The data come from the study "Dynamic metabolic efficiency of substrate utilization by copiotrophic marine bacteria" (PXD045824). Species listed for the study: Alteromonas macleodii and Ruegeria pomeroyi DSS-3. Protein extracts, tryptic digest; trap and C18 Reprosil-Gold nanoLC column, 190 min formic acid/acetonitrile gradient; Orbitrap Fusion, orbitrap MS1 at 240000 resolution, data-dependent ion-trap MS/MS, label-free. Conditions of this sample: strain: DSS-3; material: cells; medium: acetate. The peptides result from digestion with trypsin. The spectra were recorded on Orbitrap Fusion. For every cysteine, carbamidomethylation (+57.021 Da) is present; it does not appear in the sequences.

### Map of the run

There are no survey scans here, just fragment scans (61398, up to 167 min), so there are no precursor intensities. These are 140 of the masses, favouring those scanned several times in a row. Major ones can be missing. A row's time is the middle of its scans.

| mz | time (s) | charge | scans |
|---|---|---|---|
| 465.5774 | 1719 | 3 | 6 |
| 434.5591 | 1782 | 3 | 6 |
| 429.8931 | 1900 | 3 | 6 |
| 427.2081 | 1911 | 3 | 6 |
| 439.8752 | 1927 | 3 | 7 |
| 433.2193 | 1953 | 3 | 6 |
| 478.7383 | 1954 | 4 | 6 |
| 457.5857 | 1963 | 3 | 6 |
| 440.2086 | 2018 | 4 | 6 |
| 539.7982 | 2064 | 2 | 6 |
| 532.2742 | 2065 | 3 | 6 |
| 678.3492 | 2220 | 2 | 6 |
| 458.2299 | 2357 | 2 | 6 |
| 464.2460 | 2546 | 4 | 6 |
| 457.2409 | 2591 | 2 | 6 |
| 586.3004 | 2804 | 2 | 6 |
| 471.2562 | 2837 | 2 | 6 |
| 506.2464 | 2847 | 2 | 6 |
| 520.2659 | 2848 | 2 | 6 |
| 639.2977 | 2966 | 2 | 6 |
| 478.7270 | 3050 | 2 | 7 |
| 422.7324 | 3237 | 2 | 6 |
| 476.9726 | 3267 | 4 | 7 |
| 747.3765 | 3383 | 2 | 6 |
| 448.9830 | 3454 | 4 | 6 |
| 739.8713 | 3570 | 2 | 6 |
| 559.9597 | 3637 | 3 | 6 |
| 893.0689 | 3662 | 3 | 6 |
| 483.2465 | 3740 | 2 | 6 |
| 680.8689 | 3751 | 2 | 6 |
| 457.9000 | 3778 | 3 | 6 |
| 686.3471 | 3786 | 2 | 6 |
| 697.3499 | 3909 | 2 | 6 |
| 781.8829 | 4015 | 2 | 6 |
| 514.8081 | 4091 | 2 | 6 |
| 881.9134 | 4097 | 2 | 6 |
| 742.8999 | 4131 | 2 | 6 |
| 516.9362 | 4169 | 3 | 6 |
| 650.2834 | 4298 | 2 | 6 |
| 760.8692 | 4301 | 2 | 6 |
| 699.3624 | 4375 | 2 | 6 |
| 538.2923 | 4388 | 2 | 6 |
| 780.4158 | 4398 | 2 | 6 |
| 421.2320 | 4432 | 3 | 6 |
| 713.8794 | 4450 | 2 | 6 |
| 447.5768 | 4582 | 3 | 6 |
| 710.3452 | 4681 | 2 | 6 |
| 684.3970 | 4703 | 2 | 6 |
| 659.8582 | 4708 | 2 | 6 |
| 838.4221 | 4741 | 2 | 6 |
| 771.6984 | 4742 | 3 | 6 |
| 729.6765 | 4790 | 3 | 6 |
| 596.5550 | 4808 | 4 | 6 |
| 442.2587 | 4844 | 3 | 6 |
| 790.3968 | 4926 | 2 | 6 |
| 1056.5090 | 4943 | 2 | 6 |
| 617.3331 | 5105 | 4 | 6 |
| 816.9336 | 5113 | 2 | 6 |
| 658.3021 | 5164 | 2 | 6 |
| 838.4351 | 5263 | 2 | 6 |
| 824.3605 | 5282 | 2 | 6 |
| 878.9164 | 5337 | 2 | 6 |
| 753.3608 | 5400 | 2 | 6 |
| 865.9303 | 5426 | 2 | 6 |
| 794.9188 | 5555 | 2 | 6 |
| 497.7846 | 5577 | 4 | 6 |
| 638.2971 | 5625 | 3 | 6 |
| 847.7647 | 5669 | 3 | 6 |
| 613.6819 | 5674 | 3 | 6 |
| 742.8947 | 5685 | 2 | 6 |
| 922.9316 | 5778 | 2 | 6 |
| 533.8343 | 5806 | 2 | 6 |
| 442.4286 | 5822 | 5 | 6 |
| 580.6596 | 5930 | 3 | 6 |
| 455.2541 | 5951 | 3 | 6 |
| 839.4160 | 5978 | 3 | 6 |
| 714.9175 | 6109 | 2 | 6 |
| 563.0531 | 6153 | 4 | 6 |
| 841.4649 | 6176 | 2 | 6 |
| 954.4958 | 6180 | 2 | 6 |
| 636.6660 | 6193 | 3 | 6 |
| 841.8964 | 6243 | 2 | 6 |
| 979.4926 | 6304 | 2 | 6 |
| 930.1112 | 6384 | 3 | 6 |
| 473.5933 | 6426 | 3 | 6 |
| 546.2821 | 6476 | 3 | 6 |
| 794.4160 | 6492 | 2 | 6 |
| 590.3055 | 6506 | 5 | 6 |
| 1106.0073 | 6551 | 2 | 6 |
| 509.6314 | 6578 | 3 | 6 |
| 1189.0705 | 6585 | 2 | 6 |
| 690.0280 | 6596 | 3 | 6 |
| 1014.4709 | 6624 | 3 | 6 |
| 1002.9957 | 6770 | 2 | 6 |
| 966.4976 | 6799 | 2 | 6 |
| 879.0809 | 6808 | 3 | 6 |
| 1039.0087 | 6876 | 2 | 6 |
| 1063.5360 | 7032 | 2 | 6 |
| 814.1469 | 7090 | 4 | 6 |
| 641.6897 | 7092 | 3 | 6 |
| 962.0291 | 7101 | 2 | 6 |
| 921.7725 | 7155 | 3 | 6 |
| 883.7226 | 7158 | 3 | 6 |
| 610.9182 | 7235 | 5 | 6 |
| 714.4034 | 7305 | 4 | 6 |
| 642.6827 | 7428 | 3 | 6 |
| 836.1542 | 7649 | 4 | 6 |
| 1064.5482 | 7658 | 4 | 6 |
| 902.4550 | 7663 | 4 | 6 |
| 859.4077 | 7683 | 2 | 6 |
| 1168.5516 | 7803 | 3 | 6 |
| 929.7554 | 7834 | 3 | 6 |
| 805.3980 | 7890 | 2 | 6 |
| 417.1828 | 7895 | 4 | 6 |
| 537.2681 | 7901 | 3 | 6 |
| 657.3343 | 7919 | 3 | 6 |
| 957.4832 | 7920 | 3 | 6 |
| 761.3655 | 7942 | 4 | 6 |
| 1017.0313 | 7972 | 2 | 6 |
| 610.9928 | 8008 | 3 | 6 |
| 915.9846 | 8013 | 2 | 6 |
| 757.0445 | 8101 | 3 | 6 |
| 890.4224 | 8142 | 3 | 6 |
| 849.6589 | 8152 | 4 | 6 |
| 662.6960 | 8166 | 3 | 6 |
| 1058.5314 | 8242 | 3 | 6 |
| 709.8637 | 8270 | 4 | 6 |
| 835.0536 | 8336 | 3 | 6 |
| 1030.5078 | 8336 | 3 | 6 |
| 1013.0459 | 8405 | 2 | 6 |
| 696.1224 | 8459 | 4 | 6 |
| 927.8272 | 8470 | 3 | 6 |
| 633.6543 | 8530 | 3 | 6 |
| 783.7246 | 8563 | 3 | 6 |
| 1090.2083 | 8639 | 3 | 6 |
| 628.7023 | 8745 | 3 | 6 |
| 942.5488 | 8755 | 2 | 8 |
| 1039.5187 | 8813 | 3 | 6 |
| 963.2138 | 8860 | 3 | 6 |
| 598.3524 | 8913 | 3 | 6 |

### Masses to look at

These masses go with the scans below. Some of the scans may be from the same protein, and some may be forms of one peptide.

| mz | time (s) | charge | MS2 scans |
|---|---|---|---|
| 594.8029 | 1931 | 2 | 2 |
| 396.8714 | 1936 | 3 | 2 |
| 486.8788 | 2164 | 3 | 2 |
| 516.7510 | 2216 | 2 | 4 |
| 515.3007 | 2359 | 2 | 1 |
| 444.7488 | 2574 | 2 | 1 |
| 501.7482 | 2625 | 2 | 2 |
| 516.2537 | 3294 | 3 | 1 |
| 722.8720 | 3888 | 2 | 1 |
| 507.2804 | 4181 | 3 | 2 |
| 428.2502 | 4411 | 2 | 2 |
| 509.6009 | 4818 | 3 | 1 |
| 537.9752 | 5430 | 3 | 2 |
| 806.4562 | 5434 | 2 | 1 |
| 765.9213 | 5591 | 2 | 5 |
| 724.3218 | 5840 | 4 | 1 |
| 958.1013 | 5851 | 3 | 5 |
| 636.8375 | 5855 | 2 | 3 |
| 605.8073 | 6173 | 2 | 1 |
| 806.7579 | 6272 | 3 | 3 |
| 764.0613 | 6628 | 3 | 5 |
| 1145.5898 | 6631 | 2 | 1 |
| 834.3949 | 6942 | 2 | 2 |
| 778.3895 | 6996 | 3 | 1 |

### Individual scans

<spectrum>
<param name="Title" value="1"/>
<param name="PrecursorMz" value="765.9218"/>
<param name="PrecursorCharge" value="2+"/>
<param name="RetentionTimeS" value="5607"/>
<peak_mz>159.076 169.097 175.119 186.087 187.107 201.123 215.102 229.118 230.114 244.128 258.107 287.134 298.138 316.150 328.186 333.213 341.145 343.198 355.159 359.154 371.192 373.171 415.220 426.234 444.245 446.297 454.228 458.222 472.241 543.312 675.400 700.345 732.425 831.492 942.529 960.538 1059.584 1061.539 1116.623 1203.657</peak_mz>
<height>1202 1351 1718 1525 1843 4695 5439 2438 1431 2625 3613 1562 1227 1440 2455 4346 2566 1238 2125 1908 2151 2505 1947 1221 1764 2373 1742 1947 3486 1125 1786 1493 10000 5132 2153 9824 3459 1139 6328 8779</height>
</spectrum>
Possible identities: {"VDISGVEVGTQISVK": "99%"}
Protein: Ubiquinol-cytochrome c reductase iron-sulfur subunit (petA, Q5LX56)
Fragment ions: 333.21 is y3, 446.30 is y4, 675.40 is y6, 732.43 is y7, 831.49 is y8, 960.54 is y9, 1116.62 is y11, 1203.66 is y12, 215.10 is b2, 328.19 is b3, 415.22 is b4, 472.24 is b5, 700.35 is b7, 942.53 is y9-H2O, 454.23 is b5-H2O, 187.11 is a2, 444.25 is a5, 159.08 is GT internal, 201.12 is IS internal, 229.12 is DI internal, 230.11 is TQ internal, 244.13 is SGV internal, 287.13 is GTQ internal, 298.14 is DIS-H2O internal, 316.15 is DIS internal, 343.20 is TQI internal, 373.17 is DISG internal

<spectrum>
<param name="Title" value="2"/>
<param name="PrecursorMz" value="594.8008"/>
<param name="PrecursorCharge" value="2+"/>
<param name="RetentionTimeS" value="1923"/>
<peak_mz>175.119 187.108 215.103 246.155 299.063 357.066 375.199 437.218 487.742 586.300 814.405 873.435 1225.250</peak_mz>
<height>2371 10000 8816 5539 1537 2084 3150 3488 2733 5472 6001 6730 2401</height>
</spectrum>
Possible identities: {"RTQAEIDEAR": "90%"}
Protein: Ubiquinol-cytochrome c reductase iron-sulfur subunit (petA, Q5LX56)
Fragment ions: 175.12 is y1, 246.16 is y2, 375.20 is y3, 586.30 is b5, 814.41 is b7

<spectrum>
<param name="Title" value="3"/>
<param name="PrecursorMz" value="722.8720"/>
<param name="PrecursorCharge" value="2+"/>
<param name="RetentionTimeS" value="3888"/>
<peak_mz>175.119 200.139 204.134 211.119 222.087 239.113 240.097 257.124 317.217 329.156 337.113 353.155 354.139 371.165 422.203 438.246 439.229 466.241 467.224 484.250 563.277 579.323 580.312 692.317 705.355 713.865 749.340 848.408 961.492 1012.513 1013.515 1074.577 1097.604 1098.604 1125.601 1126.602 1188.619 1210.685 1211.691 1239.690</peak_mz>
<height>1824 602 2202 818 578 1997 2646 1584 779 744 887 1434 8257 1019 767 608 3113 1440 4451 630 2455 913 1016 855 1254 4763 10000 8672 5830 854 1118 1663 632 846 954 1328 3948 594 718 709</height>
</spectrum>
Possible identities: {"QQNLLVGESTAER": "99%"}
Protein: Cell shape-determining protein MreB (mreB, Q5LWC2)
Fragment ions: 175.12 is y1, 563.28 is y5, 692.32 is y6, 749.34 is y7, 848.41 is y8, 961.49 is y9, 1074.58 is y10, 1188.62 is y11, 257.12 is b2, 371.17 is b3, 484.25 is b4, 239.11 is b2-H2O, 240.10 is b2-NH3, 353.16 is b3-H2O, 354.14 is b3-NH3, 466.24 is b4-H2O, 467.22 is b4-NH3, 579.32 is b5-H2O, 580.31 is b5-NH3, 713.87 is p-H2O++
Likely co-fragmented peptide: RGDQVITQGGLIGK (2+, m/z 721.41): 204.13 is y2, 317.22 is y3, 329.16 is b3, 1012.51 is b10, 1125.60 is b11

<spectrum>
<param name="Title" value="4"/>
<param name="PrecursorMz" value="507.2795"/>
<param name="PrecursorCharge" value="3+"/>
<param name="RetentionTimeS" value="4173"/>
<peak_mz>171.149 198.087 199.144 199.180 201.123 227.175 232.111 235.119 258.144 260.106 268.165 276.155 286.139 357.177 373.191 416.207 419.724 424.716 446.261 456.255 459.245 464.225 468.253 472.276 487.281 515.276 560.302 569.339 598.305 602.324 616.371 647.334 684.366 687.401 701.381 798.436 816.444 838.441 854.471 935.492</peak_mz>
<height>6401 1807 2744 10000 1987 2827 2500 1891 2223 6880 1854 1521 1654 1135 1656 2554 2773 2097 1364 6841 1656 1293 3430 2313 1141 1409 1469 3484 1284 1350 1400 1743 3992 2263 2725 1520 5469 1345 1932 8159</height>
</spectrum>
Possible identities: {"IIVCVPHGATPVEK": "90%"}
Protein: Cell shape-determining protein MreB (mreB, Q5LWC2)
Fragment ions: 276.16 is y2, 472.28 is y4, 701.38 is y7, 838.44 is y8, 419.72 is y8++, 935.49 is y9, 468.25 is y9++, 647.33 is y12++, 227.18 is b2, 258.14 is y2-H2O, 459.25 is y9-H2O++, 199.18 is a2, 373.19 is IVC internal, 464.23 is PHGAT internal

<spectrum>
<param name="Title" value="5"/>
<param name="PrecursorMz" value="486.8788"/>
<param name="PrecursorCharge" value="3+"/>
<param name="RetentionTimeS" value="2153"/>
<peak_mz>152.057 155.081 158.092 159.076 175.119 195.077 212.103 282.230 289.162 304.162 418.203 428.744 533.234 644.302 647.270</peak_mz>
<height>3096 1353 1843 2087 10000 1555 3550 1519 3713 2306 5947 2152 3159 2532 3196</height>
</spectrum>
Possible identities: {"NPNLSGGGDGGDENR": "90%"}
Protein: Ubiquinol-cytochrome c reductase iron-sulfur subunit (petA, Q5LX56)
Fragment ions: 175.12 is y1, 289.16 is y2, 418.20 is y3, 533.23 is y4, 647.27 is y6, 212.10 is b2, 158.09 is y1-NH3, 195.08 is b2-NH3

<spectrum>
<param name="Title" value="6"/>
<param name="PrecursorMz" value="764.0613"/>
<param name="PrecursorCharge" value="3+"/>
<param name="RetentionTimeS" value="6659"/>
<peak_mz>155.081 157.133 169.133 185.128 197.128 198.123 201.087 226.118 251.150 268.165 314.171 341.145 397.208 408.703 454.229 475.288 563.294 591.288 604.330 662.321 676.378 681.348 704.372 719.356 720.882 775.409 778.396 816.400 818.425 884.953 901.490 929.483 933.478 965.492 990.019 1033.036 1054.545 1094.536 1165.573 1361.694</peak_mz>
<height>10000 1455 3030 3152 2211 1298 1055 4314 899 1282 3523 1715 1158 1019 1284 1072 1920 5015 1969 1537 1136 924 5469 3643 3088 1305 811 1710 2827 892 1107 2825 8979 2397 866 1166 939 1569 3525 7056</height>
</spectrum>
Possible identities: {"GPAPENLHIPVAEFVDENTIK": "99%"}
Protein: Ubiquinol-cytochrome c reductase iron-sulfur subunit (petA, Q5LX56)
Fragment ions: 475.29 is y4, 604.33 is y5, 719.36 is y6, 818.43 is y7, 965.49 is y8, 1094.54 is y9, 1165.57 is y10, 1361.69 is y12, 681.35 is y12++, 1033.04 is y18++, 155.08 is b2, 226.12 is b3, 816.40 is b8, 408.70 is b8++, 929.48 is b9, 198.12 is a3, 901.49 is a9, 169.13 is PV-CO internal, 197.13 is PV internal, 201.09 is AE internal, 251.15 is LH internal, 268.17 is PVA internal, 341.15 is PEN internal, 397.21 is PVAE internal, 454.23 is PENL internal, 591.29 is PENLH internal, 704.37 is PENLHI internal

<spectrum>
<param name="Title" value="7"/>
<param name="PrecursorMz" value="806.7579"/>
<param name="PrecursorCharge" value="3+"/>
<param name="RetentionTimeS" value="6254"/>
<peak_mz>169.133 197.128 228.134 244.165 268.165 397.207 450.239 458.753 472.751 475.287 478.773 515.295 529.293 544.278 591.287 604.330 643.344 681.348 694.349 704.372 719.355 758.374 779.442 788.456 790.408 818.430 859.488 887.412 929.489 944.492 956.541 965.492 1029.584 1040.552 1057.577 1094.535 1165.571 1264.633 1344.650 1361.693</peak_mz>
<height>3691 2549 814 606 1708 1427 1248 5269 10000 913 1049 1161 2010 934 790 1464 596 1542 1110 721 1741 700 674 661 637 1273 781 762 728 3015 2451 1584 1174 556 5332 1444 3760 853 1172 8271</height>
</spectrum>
Compared with scan 6, this peptide measures about 128.09 Da heavier. Shared peaks include scan 6's y5, y6, y7, y8, y9, y10, y12 and y12++. Moved by the same mass, divided by the ion's charge: that scan's b8 to 944.49 (b9 here), b8++ to 472.75 (b9++ here), b9 to 1057.58 (b10 here).
Possible identities: {"KGPAPENLHIPVAEFVDENTIK": "99%"}
Protein: Ubiquinol-cytochrome c reductase iron-sulfur subunit (petA, Q5LX56)
Fragment ions: 475.29 is y4, 604.33 is y5, 719.36 is y6, 818.43 is y7, 965.49 is y8, 1094.54 is y9, 1165.57 is y10, 1264.63 is y11, 1361.69 is y12, 681.35 is y12++, 694.35 is b7, 944.49 is b9, 472.75 is b9++, 1057.58 is b10, 529.29 is b10++, 790.41 is b8-NH3, 1040.55 is b10-NH3, 1029.58 is a10, 169.13 is PV-CO internal, 197.13 is PV internal, 228.13 is NL internal, 268.17 is PVA internal, 397.21 is PVAE internal, 544.28 is PVAEF internal, 591.29 is PENLH internal, 643.34 is PVAEFV internal, 704.37 is PENLHI internal

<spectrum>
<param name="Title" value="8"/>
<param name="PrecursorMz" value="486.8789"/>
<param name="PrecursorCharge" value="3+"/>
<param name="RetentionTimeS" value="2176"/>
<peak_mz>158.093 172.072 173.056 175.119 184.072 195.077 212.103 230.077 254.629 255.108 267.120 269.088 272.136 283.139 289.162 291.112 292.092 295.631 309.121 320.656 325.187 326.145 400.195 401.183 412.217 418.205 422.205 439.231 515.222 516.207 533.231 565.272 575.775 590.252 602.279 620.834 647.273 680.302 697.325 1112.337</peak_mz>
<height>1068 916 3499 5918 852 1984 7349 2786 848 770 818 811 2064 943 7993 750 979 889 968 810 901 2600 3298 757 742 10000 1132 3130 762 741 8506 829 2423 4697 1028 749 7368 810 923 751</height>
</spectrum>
The same precursor as scan 5 and at about the same time. The peaks in common include that scan's b2, y1, y2, y3, y4 and y6.
Possible identities: {"NPNLSGGGDGGDENR": "99%"}
Protein: Ubiquinol-cytochrome c reductase iron-sulfur subunit (petA, Q5LX56)
Fragment ions: 175.12 is y1, 289.16 is y2, 418.21 is y3, 533.23 is y4, 267.12 is y4++, 590.25 is y5, 295.63 is y5++, 647.27 is y6, 212.10 is b2, 326.15 is b3, 439.23 is b4, 697.33 is b8, 158.09 is y1-NH3, 272.14 is y2-NH3, 400.20 is y3-H2O, 401.18 is y3-NH3, 515.22 is y4-H2O, 516.21 is y4-NH3, 195.08 is b2-NH3, 309.12 is b3-NH3, 422.21 is b4-NH3, 565.27 is b6-H2O, 680.30 is b8-NH3, 172.07 is GGG internal, 173.06 is GD internal, 230.08 is GGD internal, 325.19 is PNL internal, 412.22 is PNLS internal

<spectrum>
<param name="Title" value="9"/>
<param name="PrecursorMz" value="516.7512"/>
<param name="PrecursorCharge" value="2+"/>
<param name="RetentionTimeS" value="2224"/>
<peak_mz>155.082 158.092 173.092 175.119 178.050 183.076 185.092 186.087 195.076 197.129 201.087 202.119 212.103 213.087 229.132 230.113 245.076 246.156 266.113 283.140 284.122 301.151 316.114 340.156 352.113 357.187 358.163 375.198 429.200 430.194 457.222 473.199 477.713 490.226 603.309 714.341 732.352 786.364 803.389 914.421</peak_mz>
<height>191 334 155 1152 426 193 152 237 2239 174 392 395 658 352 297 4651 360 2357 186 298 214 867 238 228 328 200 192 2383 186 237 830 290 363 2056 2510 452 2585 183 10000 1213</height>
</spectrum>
Against scan 2, this peptide measures about 156.10 Da lighter. The peaks in common include scan 2's y1, y2 and y3. Shifted by that mass: that scan's b5 to 430.19 (b4 here).
Possible identities: {"TQAEIDEAR": "99%"}
Protein: Ubiquinol-cytochrome c reductase iron-sulfur subunit (petA, Q5LX56)
Fragment ions: 175.12 is y1, 246.16 is y2, 375.20 is y3, 490.23 is y4, 603.31 is y5, 732.35 is y6, 803.39 is y7, 230.11 is b2, 301.15 is b3, 430.19 is b4, 158.09 is y1-NH3, 229.13 is y2-NH3, 357.19 is y3-H2O, 473.20 is y4-NH3, 714.34 is y6-H2O, 358.16 is y6-NH3++, 786.36 is y7-NH3, 914.42 is y8-NH3, 457.22 is y8-H2O++, 212.10 is b2-H2O, 213.09 is b2-NH3, 283.14 is b3-H2O, 284.12 is b3-NH3, 202.12 is a2, 173.09 is AE-CO internal, 183.08 is AE-H2O internal, 201.09 is AE internal, 245.08 is DE internal, 316.11 is DEA internal, 429.20 is AEID internal

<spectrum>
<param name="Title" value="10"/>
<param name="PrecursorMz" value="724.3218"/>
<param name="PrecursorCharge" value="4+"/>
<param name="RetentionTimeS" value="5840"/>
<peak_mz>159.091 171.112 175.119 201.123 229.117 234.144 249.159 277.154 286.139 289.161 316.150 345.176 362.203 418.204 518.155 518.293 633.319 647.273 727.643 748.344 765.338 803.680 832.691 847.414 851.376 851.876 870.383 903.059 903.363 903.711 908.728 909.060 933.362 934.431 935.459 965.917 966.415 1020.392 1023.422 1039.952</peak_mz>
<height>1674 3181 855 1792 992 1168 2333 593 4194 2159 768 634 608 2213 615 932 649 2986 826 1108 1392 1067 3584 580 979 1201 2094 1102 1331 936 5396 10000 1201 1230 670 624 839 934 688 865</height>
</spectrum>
Possible identities: unassigned

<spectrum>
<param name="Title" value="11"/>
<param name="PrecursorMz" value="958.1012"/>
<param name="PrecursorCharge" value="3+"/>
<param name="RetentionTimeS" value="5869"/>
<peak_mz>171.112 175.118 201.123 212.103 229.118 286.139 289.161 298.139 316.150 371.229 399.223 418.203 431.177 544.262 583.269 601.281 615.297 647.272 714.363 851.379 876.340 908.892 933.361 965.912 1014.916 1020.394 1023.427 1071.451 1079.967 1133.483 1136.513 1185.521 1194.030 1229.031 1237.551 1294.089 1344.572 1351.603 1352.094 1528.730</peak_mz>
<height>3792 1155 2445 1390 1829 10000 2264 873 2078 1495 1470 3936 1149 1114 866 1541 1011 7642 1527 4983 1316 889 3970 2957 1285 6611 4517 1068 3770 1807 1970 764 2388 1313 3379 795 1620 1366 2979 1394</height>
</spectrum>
Relative to scan 8, this peptide measures about 1413.67 Da heavier. Recurring here: scan 8's y1, y2, y3 and y6.
Possible identities: {"AVDLSDLIDNDSRNPNLSGGGDGGDENR": "99%"}
Protein: Ubiquinol-cytochrome c reductase iron-sulfur subunit (petA, Q5LX56)
Fragment ions: 175.12 is y1, 289.16 is y2, 418.20 is y3, 647.27 is y6, 876.34 is y9, 933.36 is y10, 1020.39 is y11, 1133.48 is y12, 1344.57 is y14, 851.38 is y17++, 908.89 is y18++, 965.91 is y19++, 1023.43 is y20++, 1079.97 is y21++, 1136.51 is y22++, 1194.03 is y23++, 1237.55 is y24++, 1294.09 is y25++, 1351.60 is y26++, 171.11 is b2, 286.14 is b3, 399.22 is b4, 601.28 is b6, 714.36 is b7, 1528.73 is b14, 1014.92 is y20-NH3++, 1071.45 is y21-NH3++, 1229.03 is y24-NH3++, 583.27 is b6-H2O, 371.23 is a4, 201.12 is LS internal, 212.10 is NP internal, 229.12 is DL internal, 298.14 is DLS-H2O internal, 316.15 is DLS internal, 431.18 is DLSD internal, 1352.09 is y26++ iso1

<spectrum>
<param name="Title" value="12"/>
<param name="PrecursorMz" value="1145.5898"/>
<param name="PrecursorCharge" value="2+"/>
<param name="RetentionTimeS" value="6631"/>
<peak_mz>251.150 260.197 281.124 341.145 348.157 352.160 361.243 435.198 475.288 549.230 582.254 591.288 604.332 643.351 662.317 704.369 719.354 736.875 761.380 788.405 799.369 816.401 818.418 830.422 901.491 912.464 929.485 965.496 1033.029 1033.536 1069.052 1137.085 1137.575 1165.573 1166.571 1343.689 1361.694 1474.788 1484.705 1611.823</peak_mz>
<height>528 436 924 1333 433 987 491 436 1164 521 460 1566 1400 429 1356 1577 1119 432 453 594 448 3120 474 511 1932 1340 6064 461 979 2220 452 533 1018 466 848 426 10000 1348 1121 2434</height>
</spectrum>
Same neutral mass as scan 6, in a different charge state and at about the same time. Recurring here: scan 6's y4, y5, y6, y7, y8, y10, y12 and y18++.
Possible identities: {"GPAPENLHIPVAEFVDENTIK": "99%"}
Protein: Ubiquinol-cytochrome c reductase iron-sulfur subunit (petA, Q5LX56)
Fragment ions: 260.20 is y2, 361.24 is y3, 475.29 is y4, 604.33 is y5, 719.35 is y6, 818.42 is y7, 965.50 is y8, 1165.57 is y10, 1361.69 is y12, 1474.79 is y13, 1611.82 is y14, 1033.03 is y18++, 816.40 is b8, 929.49 is b9, 736.88 is b14++, 1343.69 is y12-H2O, 549.23 is b6-NH3, 662.32 is b7-NH3, 799.37 is b8-NH3, 912.46 is b9-NH3, 788.41 is a8, 901.49 is a9, 1137.09 is p-NH3++, 251.15 is LH internal, 341.15 is PEN internal, 348.16 is AEF internal, 591.29 is PENLH internal, 704.37 is PENLHI internal, 1033.54 is y18++ iso1

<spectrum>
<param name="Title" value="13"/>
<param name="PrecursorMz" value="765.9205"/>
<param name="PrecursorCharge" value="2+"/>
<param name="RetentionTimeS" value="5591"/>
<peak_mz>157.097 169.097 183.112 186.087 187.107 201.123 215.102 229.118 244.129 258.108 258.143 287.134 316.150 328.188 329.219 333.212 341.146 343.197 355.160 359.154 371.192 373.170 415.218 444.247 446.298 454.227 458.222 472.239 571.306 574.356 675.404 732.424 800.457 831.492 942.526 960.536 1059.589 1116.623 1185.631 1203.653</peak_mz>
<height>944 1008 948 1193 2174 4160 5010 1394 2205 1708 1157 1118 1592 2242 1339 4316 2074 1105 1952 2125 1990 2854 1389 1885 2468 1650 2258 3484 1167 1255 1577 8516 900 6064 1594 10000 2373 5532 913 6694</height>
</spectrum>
Same precursor as scan 1 and at about the same time. The peaks in common include that scan's y3, y4, y6, y7, y8, y9, y11 and y12.
Possible identities: {"VDISGVEVGTQISVK": "99%"}
Protein: Ubiquinol-cytochrome c reductase iron-sulfur subunit (petA, Q5LX56)
Fragment ions: 333.21 is y3, 446.30 is y4, 574.36 is y5, 675.40 is y6, 732.42 is y7, 831.49 is y8, 960.54 is y9, 1116.62 is y11, 1203.65 is y12, 215.10 is b2, 328.19 is b3, 415.22 is b4, 472.24 is b5, 571.31 is b6, 942.53 is y9-H2O, 1185.63 is y12-H2O, 454.23 is b5-H2O, 187.11 is a2, 444.25 is a5, 157.10 is GV internal, 183.11 is IS-H2O internal, 201.12 is IS internal, 229.12 is DI internal, 244.13 is SGV internal, 258.14 is ISG internal, 287.13 is GTQ internal, 316.15 is DIS internal, 343.20 is TQI internal, 373.17 is DISG internal

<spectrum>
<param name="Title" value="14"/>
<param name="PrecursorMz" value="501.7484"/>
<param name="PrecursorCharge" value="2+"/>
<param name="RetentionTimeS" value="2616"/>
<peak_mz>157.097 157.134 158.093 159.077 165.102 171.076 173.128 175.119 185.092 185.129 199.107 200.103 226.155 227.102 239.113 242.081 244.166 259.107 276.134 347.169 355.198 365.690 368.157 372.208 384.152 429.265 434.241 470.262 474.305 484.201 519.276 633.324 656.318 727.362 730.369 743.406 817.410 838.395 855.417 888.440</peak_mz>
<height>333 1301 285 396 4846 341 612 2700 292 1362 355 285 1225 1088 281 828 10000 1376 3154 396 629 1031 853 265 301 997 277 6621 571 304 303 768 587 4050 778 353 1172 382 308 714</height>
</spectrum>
Possible identities: {"FQAADPEPK": "99%"}
Protein: Endonuclease III (nth, Q5LMI2)
Fragment ions: 244.17 is y2, 470.26 is y4, 656.32 is y6, 727.36 is y7, 855.42 is y8, 276.13 is b2, 347.17 is b3, 226.16 is y2-H2O, 355.20 is y3-H2O, 838.40 is y8-NH3, 259.11 is b2-NH3, 199.11 is PE-CO internal, 200.10 is QA internal, 227.10 is PE internal
Likely co-fragmented peptide: IASPNGDSIK (2+, m/z 501.27): 185.13 is b2, 519.28 is y5, 633.32 is y6, 730.37 is y7, 817.41 is y8, 888.44 is y9

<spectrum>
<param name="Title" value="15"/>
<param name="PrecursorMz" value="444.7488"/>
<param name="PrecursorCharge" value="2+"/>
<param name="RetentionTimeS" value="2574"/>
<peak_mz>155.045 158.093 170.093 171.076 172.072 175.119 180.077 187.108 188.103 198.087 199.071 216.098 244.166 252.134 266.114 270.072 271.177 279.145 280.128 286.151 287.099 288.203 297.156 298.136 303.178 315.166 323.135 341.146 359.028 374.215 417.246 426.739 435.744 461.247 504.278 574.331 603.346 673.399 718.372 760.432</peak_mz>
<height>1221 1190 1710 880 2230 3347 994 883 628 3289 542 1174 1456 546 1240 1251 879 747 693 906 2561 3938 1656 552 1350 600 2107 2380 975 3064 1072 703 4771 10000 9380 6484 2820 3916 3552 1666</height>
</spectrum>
Possible identities: {"QSVLSAGAR": "99%"}
Protein: Cell shape-determining protein MreB (mreB, Q5LWC2)
Fragment ions: 175.12 is y1, 303.18 is y3, 374.22 is y4, 461.25 is y5, 574.33 is y6, 673.40 is y7, 760.43 is y8, 216.10 is b2, 315.17 is b3, 158.09 is y1-NH3, 286.15 is y3-NH3, 198.09 is b2-H2O, 199.07 is b2-NH3, 297.16 is b3-H2O, 188.10 is a2, 435.74 is p-H2O++, 187.11 is SV internal
Likely co-fragmented peptide: GNDVSELR (2+, m/z 445.22): 172.07 is b2, 287.10 is b3, 288.20 is y2, 417.25 is y3, 504.28 is y4, 603.35 is y5, 718.37 is y6

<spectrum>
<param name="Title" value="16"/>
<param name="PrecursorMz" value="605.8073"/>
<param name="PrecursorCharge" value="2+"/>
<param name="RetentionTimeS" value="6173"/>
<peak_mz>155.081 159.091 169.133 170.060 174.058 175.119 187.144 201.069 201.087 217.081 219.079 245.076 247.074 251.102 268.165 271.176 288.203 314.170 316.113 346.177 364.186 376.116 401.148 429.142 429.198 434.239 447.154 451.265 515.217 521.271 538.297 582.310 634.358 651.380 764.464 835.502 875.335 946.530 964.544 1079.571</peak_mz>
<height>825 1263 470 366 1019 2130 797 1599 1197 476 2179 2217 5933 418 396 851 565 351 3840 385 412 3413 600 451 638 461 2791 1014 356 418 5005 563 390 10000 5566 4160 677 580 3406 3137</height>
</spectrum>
Possible identities: {"MDEAIISYLR": "99%"}
Protein: Cell shape-determining protein MreB (mreB, Q5LWC2)
Fragment ions: 175.12 is y1, 288.20 is y2, 451.27 is y3, 538.30 is y4, 651.38 is y5, 764.46 is y6, 835.50 is y7, 964.54 is y8, 1079.57 is y9, 247.07 is b2, 376.12 is b3, 447.15 is b4, 271.18 is y2-NH3, 434.24 is y3-NH3, 521.27 is y4-NH3, 634.36 is y5-NH3, 946.53 is y8-H2O, 429.14 is b4-H2O, 219.08 is a2, 201.09 is EA internal, 217.08 is DE-CO internal, 245.08 is DE internal, 251.10 is SY internal, 314.17 is EAI internal, 316.11 is DEA internal, 346.18 is ISY-H2O internal, 364.19 is ISY internal, 429.20 is DEAI internal

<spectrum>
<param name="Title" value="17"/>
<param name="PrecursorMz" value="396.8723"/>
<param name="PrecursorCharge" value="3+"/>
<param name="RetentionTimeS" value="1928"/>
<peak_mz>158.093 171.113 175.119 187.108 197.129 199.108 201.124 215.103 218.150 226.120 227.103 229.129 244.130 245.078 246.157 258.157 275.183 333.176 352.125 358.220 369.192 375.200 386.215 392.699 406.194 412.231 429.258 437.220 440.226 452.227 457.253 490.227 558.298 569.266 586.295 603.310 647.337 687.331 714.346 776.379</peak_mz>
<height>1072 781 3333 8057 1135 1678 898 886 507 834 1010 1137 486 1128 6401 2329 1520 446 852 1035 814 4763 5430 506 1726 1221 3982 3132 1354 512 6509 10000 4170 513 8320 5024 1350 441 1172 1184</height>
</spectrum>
Same neutral mass as scan 2, at another charge and at about the same time. Recurring here: scan 2's b5, y1, y2 and y3.
Possible identities: {"RTQAEIDEAR": "90%"}
Protein: Ubiquinol-cytochrome c reductase iron-sulfur subunit (petA, Q5LX56)
Fragment ions: 175.12 is y1, 246.16 is y2, 375.20 is y3, 490.23 is y4, 603.31 is y5, 258.16 is b2, 386.22 is b3, 457.25 is b4, 229.13 is b4++, 586.30 is b5, 158.09 is y1-NH3, 714.35 is y6-H2O, 369.19 is b3-NH3, 440.23 is b4-NH3, 569.27 is b5-NH3, 358.22 is a3, 429.26 is a4, 558.30 is a5, 245.08 is DE internal

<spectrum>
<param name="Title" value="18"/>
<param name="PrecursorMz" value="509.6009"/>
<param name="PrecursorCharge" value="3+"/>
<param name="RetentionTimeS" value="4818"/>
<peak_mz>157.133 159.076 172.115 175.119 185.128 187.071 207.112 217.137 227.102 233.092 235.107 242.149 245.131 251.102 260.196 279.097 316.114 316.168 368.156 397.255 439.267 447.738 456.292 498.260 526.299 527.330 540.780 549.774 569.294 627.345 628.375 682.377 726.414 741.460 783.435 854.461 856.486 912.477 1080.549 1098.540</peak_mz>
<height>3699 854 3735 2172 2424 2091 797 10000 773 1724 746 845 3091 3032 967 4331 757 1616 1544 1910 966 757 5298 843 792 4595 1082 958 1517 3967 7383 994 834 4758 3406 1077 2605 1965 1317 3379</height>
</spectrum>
Possible identities: {"MLALGEEGVTEHIK": "99%"}
Protein: Endonuclease III (nth, Q5LMI2)
Fragment ions: 260.20 is y2, 397.26 is y3, 526.30 is y4, 627.35 is y5, 726.41 is y6, 783.44 is y7, 912.48 is y8, 1098.54 is y10, 549.77 is y10++, 245.13 is b2, 316.17 is b3, 447.74 is y8-H2O++, 217.14 is a2, 242.15 is ALG internal, 316.11 is GEE internal, 368.16 is TEH internal
Likely co-fragmented peptide: YDLTAPLAR (2+, m/z 510.28): 175.12 is y1, 279.10 is b2, 456.29 is y4, 527.33 is y5, 628.38 is y6, 741.46 is y7, 856.49 is y8

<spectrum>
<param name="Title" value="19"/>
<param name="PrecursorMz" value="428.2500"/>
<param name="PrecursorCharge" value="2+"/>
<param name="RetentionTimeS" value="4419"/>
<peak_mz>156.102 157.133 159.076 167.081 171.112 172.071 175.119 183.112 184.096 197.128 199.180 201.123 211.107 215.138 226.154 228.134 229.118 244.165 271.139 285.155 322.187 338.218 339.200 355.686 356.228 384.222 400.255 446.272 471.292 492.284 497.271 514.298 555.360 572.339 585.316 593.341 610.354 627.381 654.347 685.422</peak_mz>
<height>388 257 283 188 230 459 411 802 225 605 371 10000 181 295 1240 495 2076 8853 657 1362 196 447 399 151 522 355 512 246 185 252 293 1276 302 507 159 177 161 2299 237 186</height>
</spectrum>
Possible identities: {"DLLNGVPK": "99%"}
Protein: Cell shape-determining protein MreB (mreB, Q5LWC2)
Fragment ions: 244.17 is y2, 400.26 is y4, 514.30 is y5, 627.38 is y6, 229.12 is b2, 226.15 is y2-H2O, 497.27 is y5-NH3, 610.35 is y6-NH3, 211.11 is b2-H2O, 201.12 is a2, 172.07 is NG internal, 197.13 is VP internal, 228.13 is LN internal, 271.14 is NGV internal, 285.16 is LNG internal, 384.22 is LNGV internal

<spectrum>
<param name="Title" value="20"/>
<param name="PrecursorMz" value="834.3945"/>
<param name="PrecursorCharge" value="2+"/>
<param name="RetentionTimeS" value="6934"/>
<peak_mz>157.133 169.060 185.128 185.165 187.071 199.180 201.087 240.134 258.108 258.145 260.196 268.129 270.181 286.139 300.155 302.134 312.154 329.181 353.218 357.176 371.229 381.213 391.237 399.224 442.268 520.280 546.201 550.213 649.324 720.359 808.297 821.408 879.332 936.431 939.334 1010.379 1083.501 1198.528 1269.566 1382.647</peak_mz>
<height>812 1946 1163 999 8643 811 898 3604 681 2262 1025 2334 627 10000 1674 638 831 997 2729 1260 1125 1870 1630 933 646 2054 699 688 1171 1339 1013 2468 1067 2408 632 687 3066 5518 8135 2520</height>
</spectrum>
Possible identities: {"EGVIADFDTAEEMIK": "99%"}
Protein: Cell shape-determining protein MreB (mreB, Q5LWC2)
Fragment ions: 260.20 is y2, 391.24 is y3, 520.28 is y4, 649.32 is y5, 720.36 is y6, 821.41 is y7, 936.43 is y8, 1083.50 is y9, 1198.53 is y10, 1269.57 is y11, 1382.65 is y12, 187.07 is b2, 286.14 is b3, 399.22 is b4, 169.06 is b2-H2O, 268.13 is b3-H2O, 381.21 is b4-H2O, 258.15 is a3, 371.23 is a4, 157.13 is IA-CO internal, 185.13 is IA internal, 201.09 is AE internal, 270.18 is GVI internal, 300.16 is IAD internal, 302.13 is TAE internal

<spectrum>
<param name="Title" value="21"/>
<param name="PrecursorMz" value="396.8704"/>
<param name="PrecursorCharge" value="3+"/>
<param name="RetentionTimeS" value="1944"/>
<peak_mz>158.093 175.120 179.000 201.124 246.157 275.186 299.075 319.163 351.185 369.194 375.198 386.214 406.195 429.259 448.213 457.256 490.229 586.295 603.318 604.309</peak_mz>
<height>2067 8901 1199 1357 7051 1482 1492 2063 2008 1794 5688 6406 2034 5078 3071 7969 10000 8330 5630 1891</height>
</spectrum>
The same neutral mass as scan 2, at another charge and at about the same time. Shared peaks include scan 2's b5, y1, y2 and y3.
Possible identities: {"RTQAEIDEAR": "99%"}
Protein: Ubiquinol-cytochrome c reductase iron-sulfur subunit (petA, Q5LX56)
Fragment ions: 175.12 is y1, 246.16 is y2, 375.20 is y3, 490.23 is y4, 603.32 is y5, 386.21 is b3, 457.26 is b4, 586.30 is b5, 158.09 is y1-NH3, 369.19 is b3-NH3, 429.26 is a4

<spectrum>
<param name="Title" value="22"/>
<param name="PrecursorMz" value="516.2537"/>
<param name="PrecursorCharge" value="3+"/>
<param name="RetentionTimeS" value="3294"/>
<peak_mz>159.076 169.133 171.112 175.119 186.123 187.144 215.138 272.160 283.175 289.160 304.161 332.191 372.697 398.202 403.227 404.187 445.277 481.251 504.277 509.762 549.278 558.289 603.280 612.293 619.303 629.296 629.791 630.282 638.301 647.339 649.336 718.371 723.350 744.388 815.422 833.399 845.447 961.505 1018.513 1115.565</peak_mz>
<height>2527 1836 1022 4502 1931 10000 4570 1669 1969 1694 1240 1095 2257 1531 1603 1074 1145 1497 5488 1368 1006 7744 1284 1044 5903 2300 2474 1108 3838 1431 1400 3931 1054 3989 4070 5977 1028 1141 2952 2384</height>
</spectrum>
Possible identities: {"TGICPGKDVDTVER": "99%"}
Protein: Endonuclease III (nth, Q5LMI2)
Fragment ions: 175.12 is y1, 304.16 is y2, 403.23 is y3, 504.28 is y4, 619.30 is y5, 718.37 is y6, 833.40 is y7, 481.25 is y8++, 1018.51 is y9, 509.76 is y9++, 1115.57 is y10, 558.29 is y10++, 638.30 is y11++, 723.35 is y13++, 159.08 is b2, 272.16 is b3, 549.28 is y10-H2O++, 629.30 is y11-H2O++, 629.79 is y11-NH3++, 171.11 is GI internal, 186.12 is GK internal, 283.18 is PGK internal, 398.20 is PGKD internal, 612.29 is PGKDVD internal
Likely co-fragmented peptide: TIAPSDLGGAK (2+, m/z 515.28): 215.14 is b2, 332.19 is y4, 445.28 is y5, 647.34 is y7, 744.39 is y8, 815.42 is y9

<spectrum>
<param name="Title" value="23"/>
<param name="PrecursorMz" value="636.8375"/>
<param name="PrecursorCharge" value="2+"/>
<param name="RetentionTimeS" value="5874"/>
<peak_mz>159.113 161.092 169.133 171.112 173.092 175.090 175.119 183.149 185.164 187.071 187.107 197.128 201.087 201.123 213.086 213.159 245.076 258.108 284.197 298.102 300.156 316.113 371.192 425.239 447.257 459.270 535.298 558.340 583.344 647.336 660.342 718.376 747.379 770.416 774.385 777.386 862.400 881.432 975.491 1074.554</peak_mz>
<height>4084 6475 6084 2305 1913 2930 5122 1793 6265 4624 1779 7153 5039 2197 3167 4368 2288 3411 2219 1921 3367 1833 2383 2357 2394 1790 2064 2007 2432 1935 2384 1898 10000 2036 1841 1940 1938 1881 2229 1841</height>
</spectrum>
Possible identities: {"LVAEGLLTEGEAA": "45%", "EAVEAIGWELR": "15%"}
The fragments do not clearly separate these candidates.
Protein: HAD-superfamily hydrolase, subfamily IA, variant 1 family protein (SPO3822, Q5LLU9), if the peptide is right
Fragment ions (first sequence): 161.09 is y2, 213.16 is b2, 284.20 is b3, 583.34 is b6, 185.16 is a2

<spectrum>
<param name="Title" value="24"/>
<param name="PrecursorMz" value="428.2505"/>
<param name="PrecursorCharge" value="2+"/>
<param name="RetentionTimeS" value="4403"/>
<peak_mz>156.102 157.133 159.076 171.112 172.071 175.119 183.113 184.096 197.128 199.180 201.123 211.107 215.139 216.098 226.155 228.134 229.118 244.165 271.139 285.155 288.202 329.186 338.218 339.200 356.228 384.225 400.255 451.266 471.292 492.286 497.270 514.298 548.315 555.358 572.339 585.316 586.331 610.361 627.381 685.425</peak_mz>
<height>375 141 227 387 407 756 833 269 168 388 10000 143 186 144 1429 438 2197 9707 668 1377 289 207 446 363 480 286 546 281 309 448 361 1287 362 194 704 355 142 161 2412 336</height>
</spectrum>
Same precursor as scan 19 and at about the same time. Recurring here: scan 19's b2, y2, y4, y5 and y6.
Possible identities: {"DLLNGVPK": "99%"}
Protein: Cell shape-determining protein MreB (mreB, Q5LWC2)
Fragment ions: 244.17 is y2, 400.26 is y4, 514.30 is y5, 627.38 is y6, 229.12 is b2, 226.16 is y2-H2O, 497.27 is y5-NH3, 610.36 is y6-NH3, 211.11 is b2-H2O, 201.12 is a2, 172.07 is NG internal, 197.13 is VP internal, 228.13 is LN internal, 271.14 is NGV internal, 285.16 is LNG internal, 384.23 is LNGV internal

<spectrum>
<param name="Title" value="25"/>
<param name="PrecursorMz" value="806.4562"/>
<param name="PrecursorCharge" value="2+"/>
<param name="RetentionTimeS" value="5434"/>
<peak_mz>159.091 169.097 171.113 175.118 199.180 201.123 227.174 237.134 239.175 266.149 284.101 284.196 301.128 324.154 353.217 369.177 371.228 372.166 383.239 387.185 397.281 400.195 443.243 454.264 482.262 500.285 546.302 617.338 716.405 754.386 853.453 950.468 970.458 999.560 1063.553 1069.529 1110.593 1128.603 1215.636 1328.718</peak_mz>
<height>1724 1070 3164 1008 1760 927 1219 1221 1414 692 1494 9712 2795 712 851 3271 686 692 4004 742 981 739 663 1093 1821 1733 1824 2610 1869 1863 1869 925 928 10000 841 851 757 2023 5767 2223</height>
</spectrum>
Possible identities: {"GIILSEPSVVAYHVK": "99%"}
Protein: Cell shape-determining protein MreB (mreB, Q5LWC2)
Fragment ions: 383.24 is y3, 546.30 is y4, 617.34 is y5, 716.41 is y6, 999.56 is y9, 500.29 is y9++, 1128.60 is y10, 1215.64 is y11, 1328.72 is y12, 171.11 is b2, 284.20 is b3, 397.28 is b4, 443.24 is y8-NH3++, 1110.59 is y10-H2O, 199.18 is II-CO internal, 201.12 is LS internal, 227.17 is II internal, 237.13 is HV internal, 301.13 is YH internal, 372.17 is AYH internal, 400.20 is YHV internal, 454.26 is PSVVA internal

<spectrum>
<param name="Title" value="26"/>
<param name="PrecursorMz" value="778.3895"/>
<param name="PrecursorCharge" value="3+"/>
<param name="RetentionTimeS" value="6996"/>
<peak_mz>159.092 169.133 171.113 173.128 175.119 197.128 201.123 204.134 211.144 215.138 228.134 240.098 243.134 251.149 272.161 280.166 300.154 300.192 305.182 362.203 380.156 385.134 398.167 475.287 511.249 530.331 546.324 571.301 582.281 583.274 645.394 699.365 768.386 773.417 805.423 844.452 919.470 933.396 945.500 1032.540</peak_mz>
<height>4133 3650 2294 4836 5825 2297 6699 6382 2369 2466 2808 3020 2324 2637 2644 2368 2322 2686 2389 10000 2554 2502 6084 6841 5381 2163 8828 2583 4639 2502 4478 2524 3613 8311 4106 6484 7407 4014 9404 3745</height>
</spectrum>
Possible identities: {"EQTGLAVSIADESLNCVALGTGK": "90%"}
Protein: Cell shape-determining protein MreB (mreB, Q5LWC2)
Fragment ions: 204.13 is y2, 305.18 is y3, 362.20 is y4, 475.29 is y5, 546.32 is y6, 645.39 is y7, 805.42 is y8, 919.47 is y9, 699.37 is b7, 240.10 is b2-H2O, 398.17 is b4-H2O, 511.25 is b5-H2O, 583.27 is b6-NH3, 768.39 is b8-H2O, 171.11 is GL internal, 173.13 is SI-CO internal, 201.12 is SI internal, 228.13 is LN internal, 272.16 is TGL internal, 300.15 is IAD internal, 300.19 is VSI internal
Likely co-fragmented peptide: IKAPLIIEAANGPVTAGADEILR (3+, m/z 778.11): 175.12 is y1, 530.33 is y4, 773.42 is y7, 844.45 is y8, 945.50 is y9

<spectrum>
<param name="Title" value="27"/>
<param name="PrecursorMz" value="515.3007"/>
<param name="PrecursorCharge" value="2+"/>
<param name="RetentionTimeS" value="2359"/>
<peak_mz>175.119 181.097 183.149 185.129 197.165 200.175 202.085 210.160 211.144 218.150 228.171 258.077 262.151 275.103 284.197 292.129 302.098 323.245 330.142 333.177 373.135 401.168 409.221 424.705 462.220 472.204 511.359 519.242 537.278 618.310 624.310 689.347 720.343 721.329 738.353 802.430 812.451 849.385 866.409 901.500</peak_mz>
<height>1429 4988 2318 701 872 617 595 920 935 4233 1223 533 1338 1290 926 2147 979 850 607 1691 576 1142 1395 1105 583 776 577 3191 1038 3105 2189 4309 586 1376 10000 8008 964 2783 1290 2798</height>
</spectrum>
Possible identities: {"KVLAVGEDAK": "99%"}
Protein: Cell shape-determining protein MreB (mreB, Q5LWC2)
Fragment ions: 218.15 is y2, 333.18 is y3, 462.22 is y4, 519.24 is y5, 618.31 is y6, 689.35 is y7, 802.43 is y8, 901.50 is y9, 228.17 is b2, 511.36 is b5, 812.45 is b8, 210.16 is b2-H2O, 211.14 is b2-NH3, 323.25 is b3-H2O, 200.18 is a2, 185.13 is LA internal, 284.20 is VLA internal, 302.10 is GED internal, 373.14 is GEDA internal, 401.17 is VGED internal

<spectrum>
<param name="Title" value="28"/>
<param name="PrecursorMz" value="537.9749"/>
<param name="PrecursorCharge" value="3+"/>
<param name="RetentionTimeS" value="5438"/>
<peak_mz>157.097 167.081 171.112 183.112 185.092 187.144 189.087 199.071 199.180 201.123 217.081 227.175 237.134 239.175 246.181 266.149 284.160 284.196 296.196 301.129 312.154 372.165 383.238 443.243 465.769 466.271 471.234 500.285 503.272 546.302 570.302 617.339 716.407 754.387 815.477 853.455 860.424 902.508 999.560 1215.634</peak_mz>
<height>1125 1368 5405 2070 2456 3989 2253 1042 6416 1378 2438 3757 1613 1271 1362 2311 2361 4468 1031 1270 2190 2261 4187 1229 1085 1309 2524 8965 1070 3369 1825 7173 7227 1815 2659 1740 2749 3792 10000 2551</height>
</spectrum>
The same neutral mass as scan 25, at another charge and at about the same time. Shared peaks include that scan's b3, y3, y4, y5, y6, y9, y9++ and y11.
Possible identities: {"GIILSEPSVVAYHVK": "99%"}
Protein: Cell shape-determining protein MreB (mreB, Q5LWC2)
Fragment ions: 246.18 is y2, 383.24 is y3, 546.30 is y4, 617.34 is y5, 716.41 is y6, 815.48 is y7, 902.51 is y8, 999.56 is y9, 500.29 is y9++, 1215.63 is y11, 171.11 is b2, 284.20 is b3, 443.24 is y8-NH3++, 157.10 is PS-CO internal, 167.08 is PS-H2O internal, 183.11 is LS-H2O internal, 185.09 is PS internal, 189.09 is SE-CO internal, 199.07 is SE-H2O internal, 199.18 is II-CO internal, 201.12 is LS internal, 217.08 is SE internal, 227.18 is II internal, 237.13 is HV internal, 266.15 is PSV-H2O internal, 284.16 is PSV internal, 301.13 is YH internal, 372.17 is AYH internal, 471.23 is VAYH internal

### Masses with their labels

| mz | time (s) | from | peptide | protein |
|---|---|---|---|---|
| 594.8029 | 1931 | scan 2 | RTQAEIDEAR | petA |
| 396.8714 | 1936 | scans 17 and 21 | RTQAEIDEAR | petA |
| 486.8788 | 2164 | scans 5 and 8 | NPNLSGGGDGGDENR | petA |
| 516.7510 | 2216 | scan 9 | TQAEIDEAR | petA |
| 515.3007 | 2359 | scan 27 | KVLAVGEDAK | mreB |
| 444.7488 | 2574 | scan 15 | QSVLSAGAR | mreB |
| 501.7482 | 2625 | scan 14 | FQAADPEPK | nth |
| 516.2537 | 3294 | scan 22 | TGICPGKDVDTVER | nth |
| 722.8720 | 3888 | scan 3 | QQNLLVGESTAER | mreB |
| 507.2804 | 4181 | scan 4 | IIVCVPHGATPVEK | mreB |
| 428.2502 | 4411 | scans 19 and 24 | DLLNGVPK | mreB |
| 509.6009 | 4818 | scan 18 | MLALGEEGVTEHIK | nth |
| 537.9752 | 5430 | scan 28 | GIILSEPSVVAYHVK | mreB |
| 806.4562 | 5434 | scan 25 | GIILSEPSVVAYHVK | mreB |
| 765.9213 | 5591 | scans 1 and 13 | VDISGVEVGTQISVK | petA |
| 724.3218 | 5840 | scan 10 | unassigned | - |
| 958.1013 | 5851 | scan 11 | AVDLSDLIDNDSRNPNLSGGGDGGDENR | petA |
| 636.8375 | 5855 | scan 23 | LVAEGLLTEGEAA (only a guess) | HAD-superfamily hydrolase, subfamily IA, variant 1 family protein (Q5LLU9), if the peptide is right |
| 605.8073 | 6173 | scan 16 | MDEAIISYLR | mreB |
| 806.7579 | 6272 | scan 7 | KGPAPENLHIPVAEFVDENTIK | petA |
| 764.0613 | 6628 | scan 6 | GPAPENLHIPVAEFVDENTIK | petA |
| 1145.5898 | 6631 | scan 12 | GPAPENLHIPVAEFVDENTIK | petA |
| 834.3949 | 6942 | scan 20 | EGVIADFDTAEEMIK | mreB |
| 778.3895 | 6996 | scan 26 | EQTGLAVSIADESLNCVALGTGK | mreB |

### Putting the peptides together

- Scans 1, 2, 5, 6, 7, 8, 9, 11, 12, 13, 17 and 21: 7 peptides of Ubiquinol-cytochrome c reductase iron-sulfur subunit (petA, Q5LX56). These scans cover residues 52-66, 77-114 and 164-185 of its 187 residues.
- Scans 3, 4, 15, 16, 19, 20, 24, 25, 26, 27 and 28: 9 peptides of Cell shape-determining protein MreB (mreB, Q5LWC2). These scans cover residues 32-46, 51-60, 78-92, 109-122, 127-135, 193-202, 204-216, 241-248 and 310-332 of its 348 residues.
- Scans 14, 18 and 22: 3 peptides of Endonuclease III (nth, Q5LMI2). These scans cover residues 17-25, 68-81 and 152-165 of its 214 residues.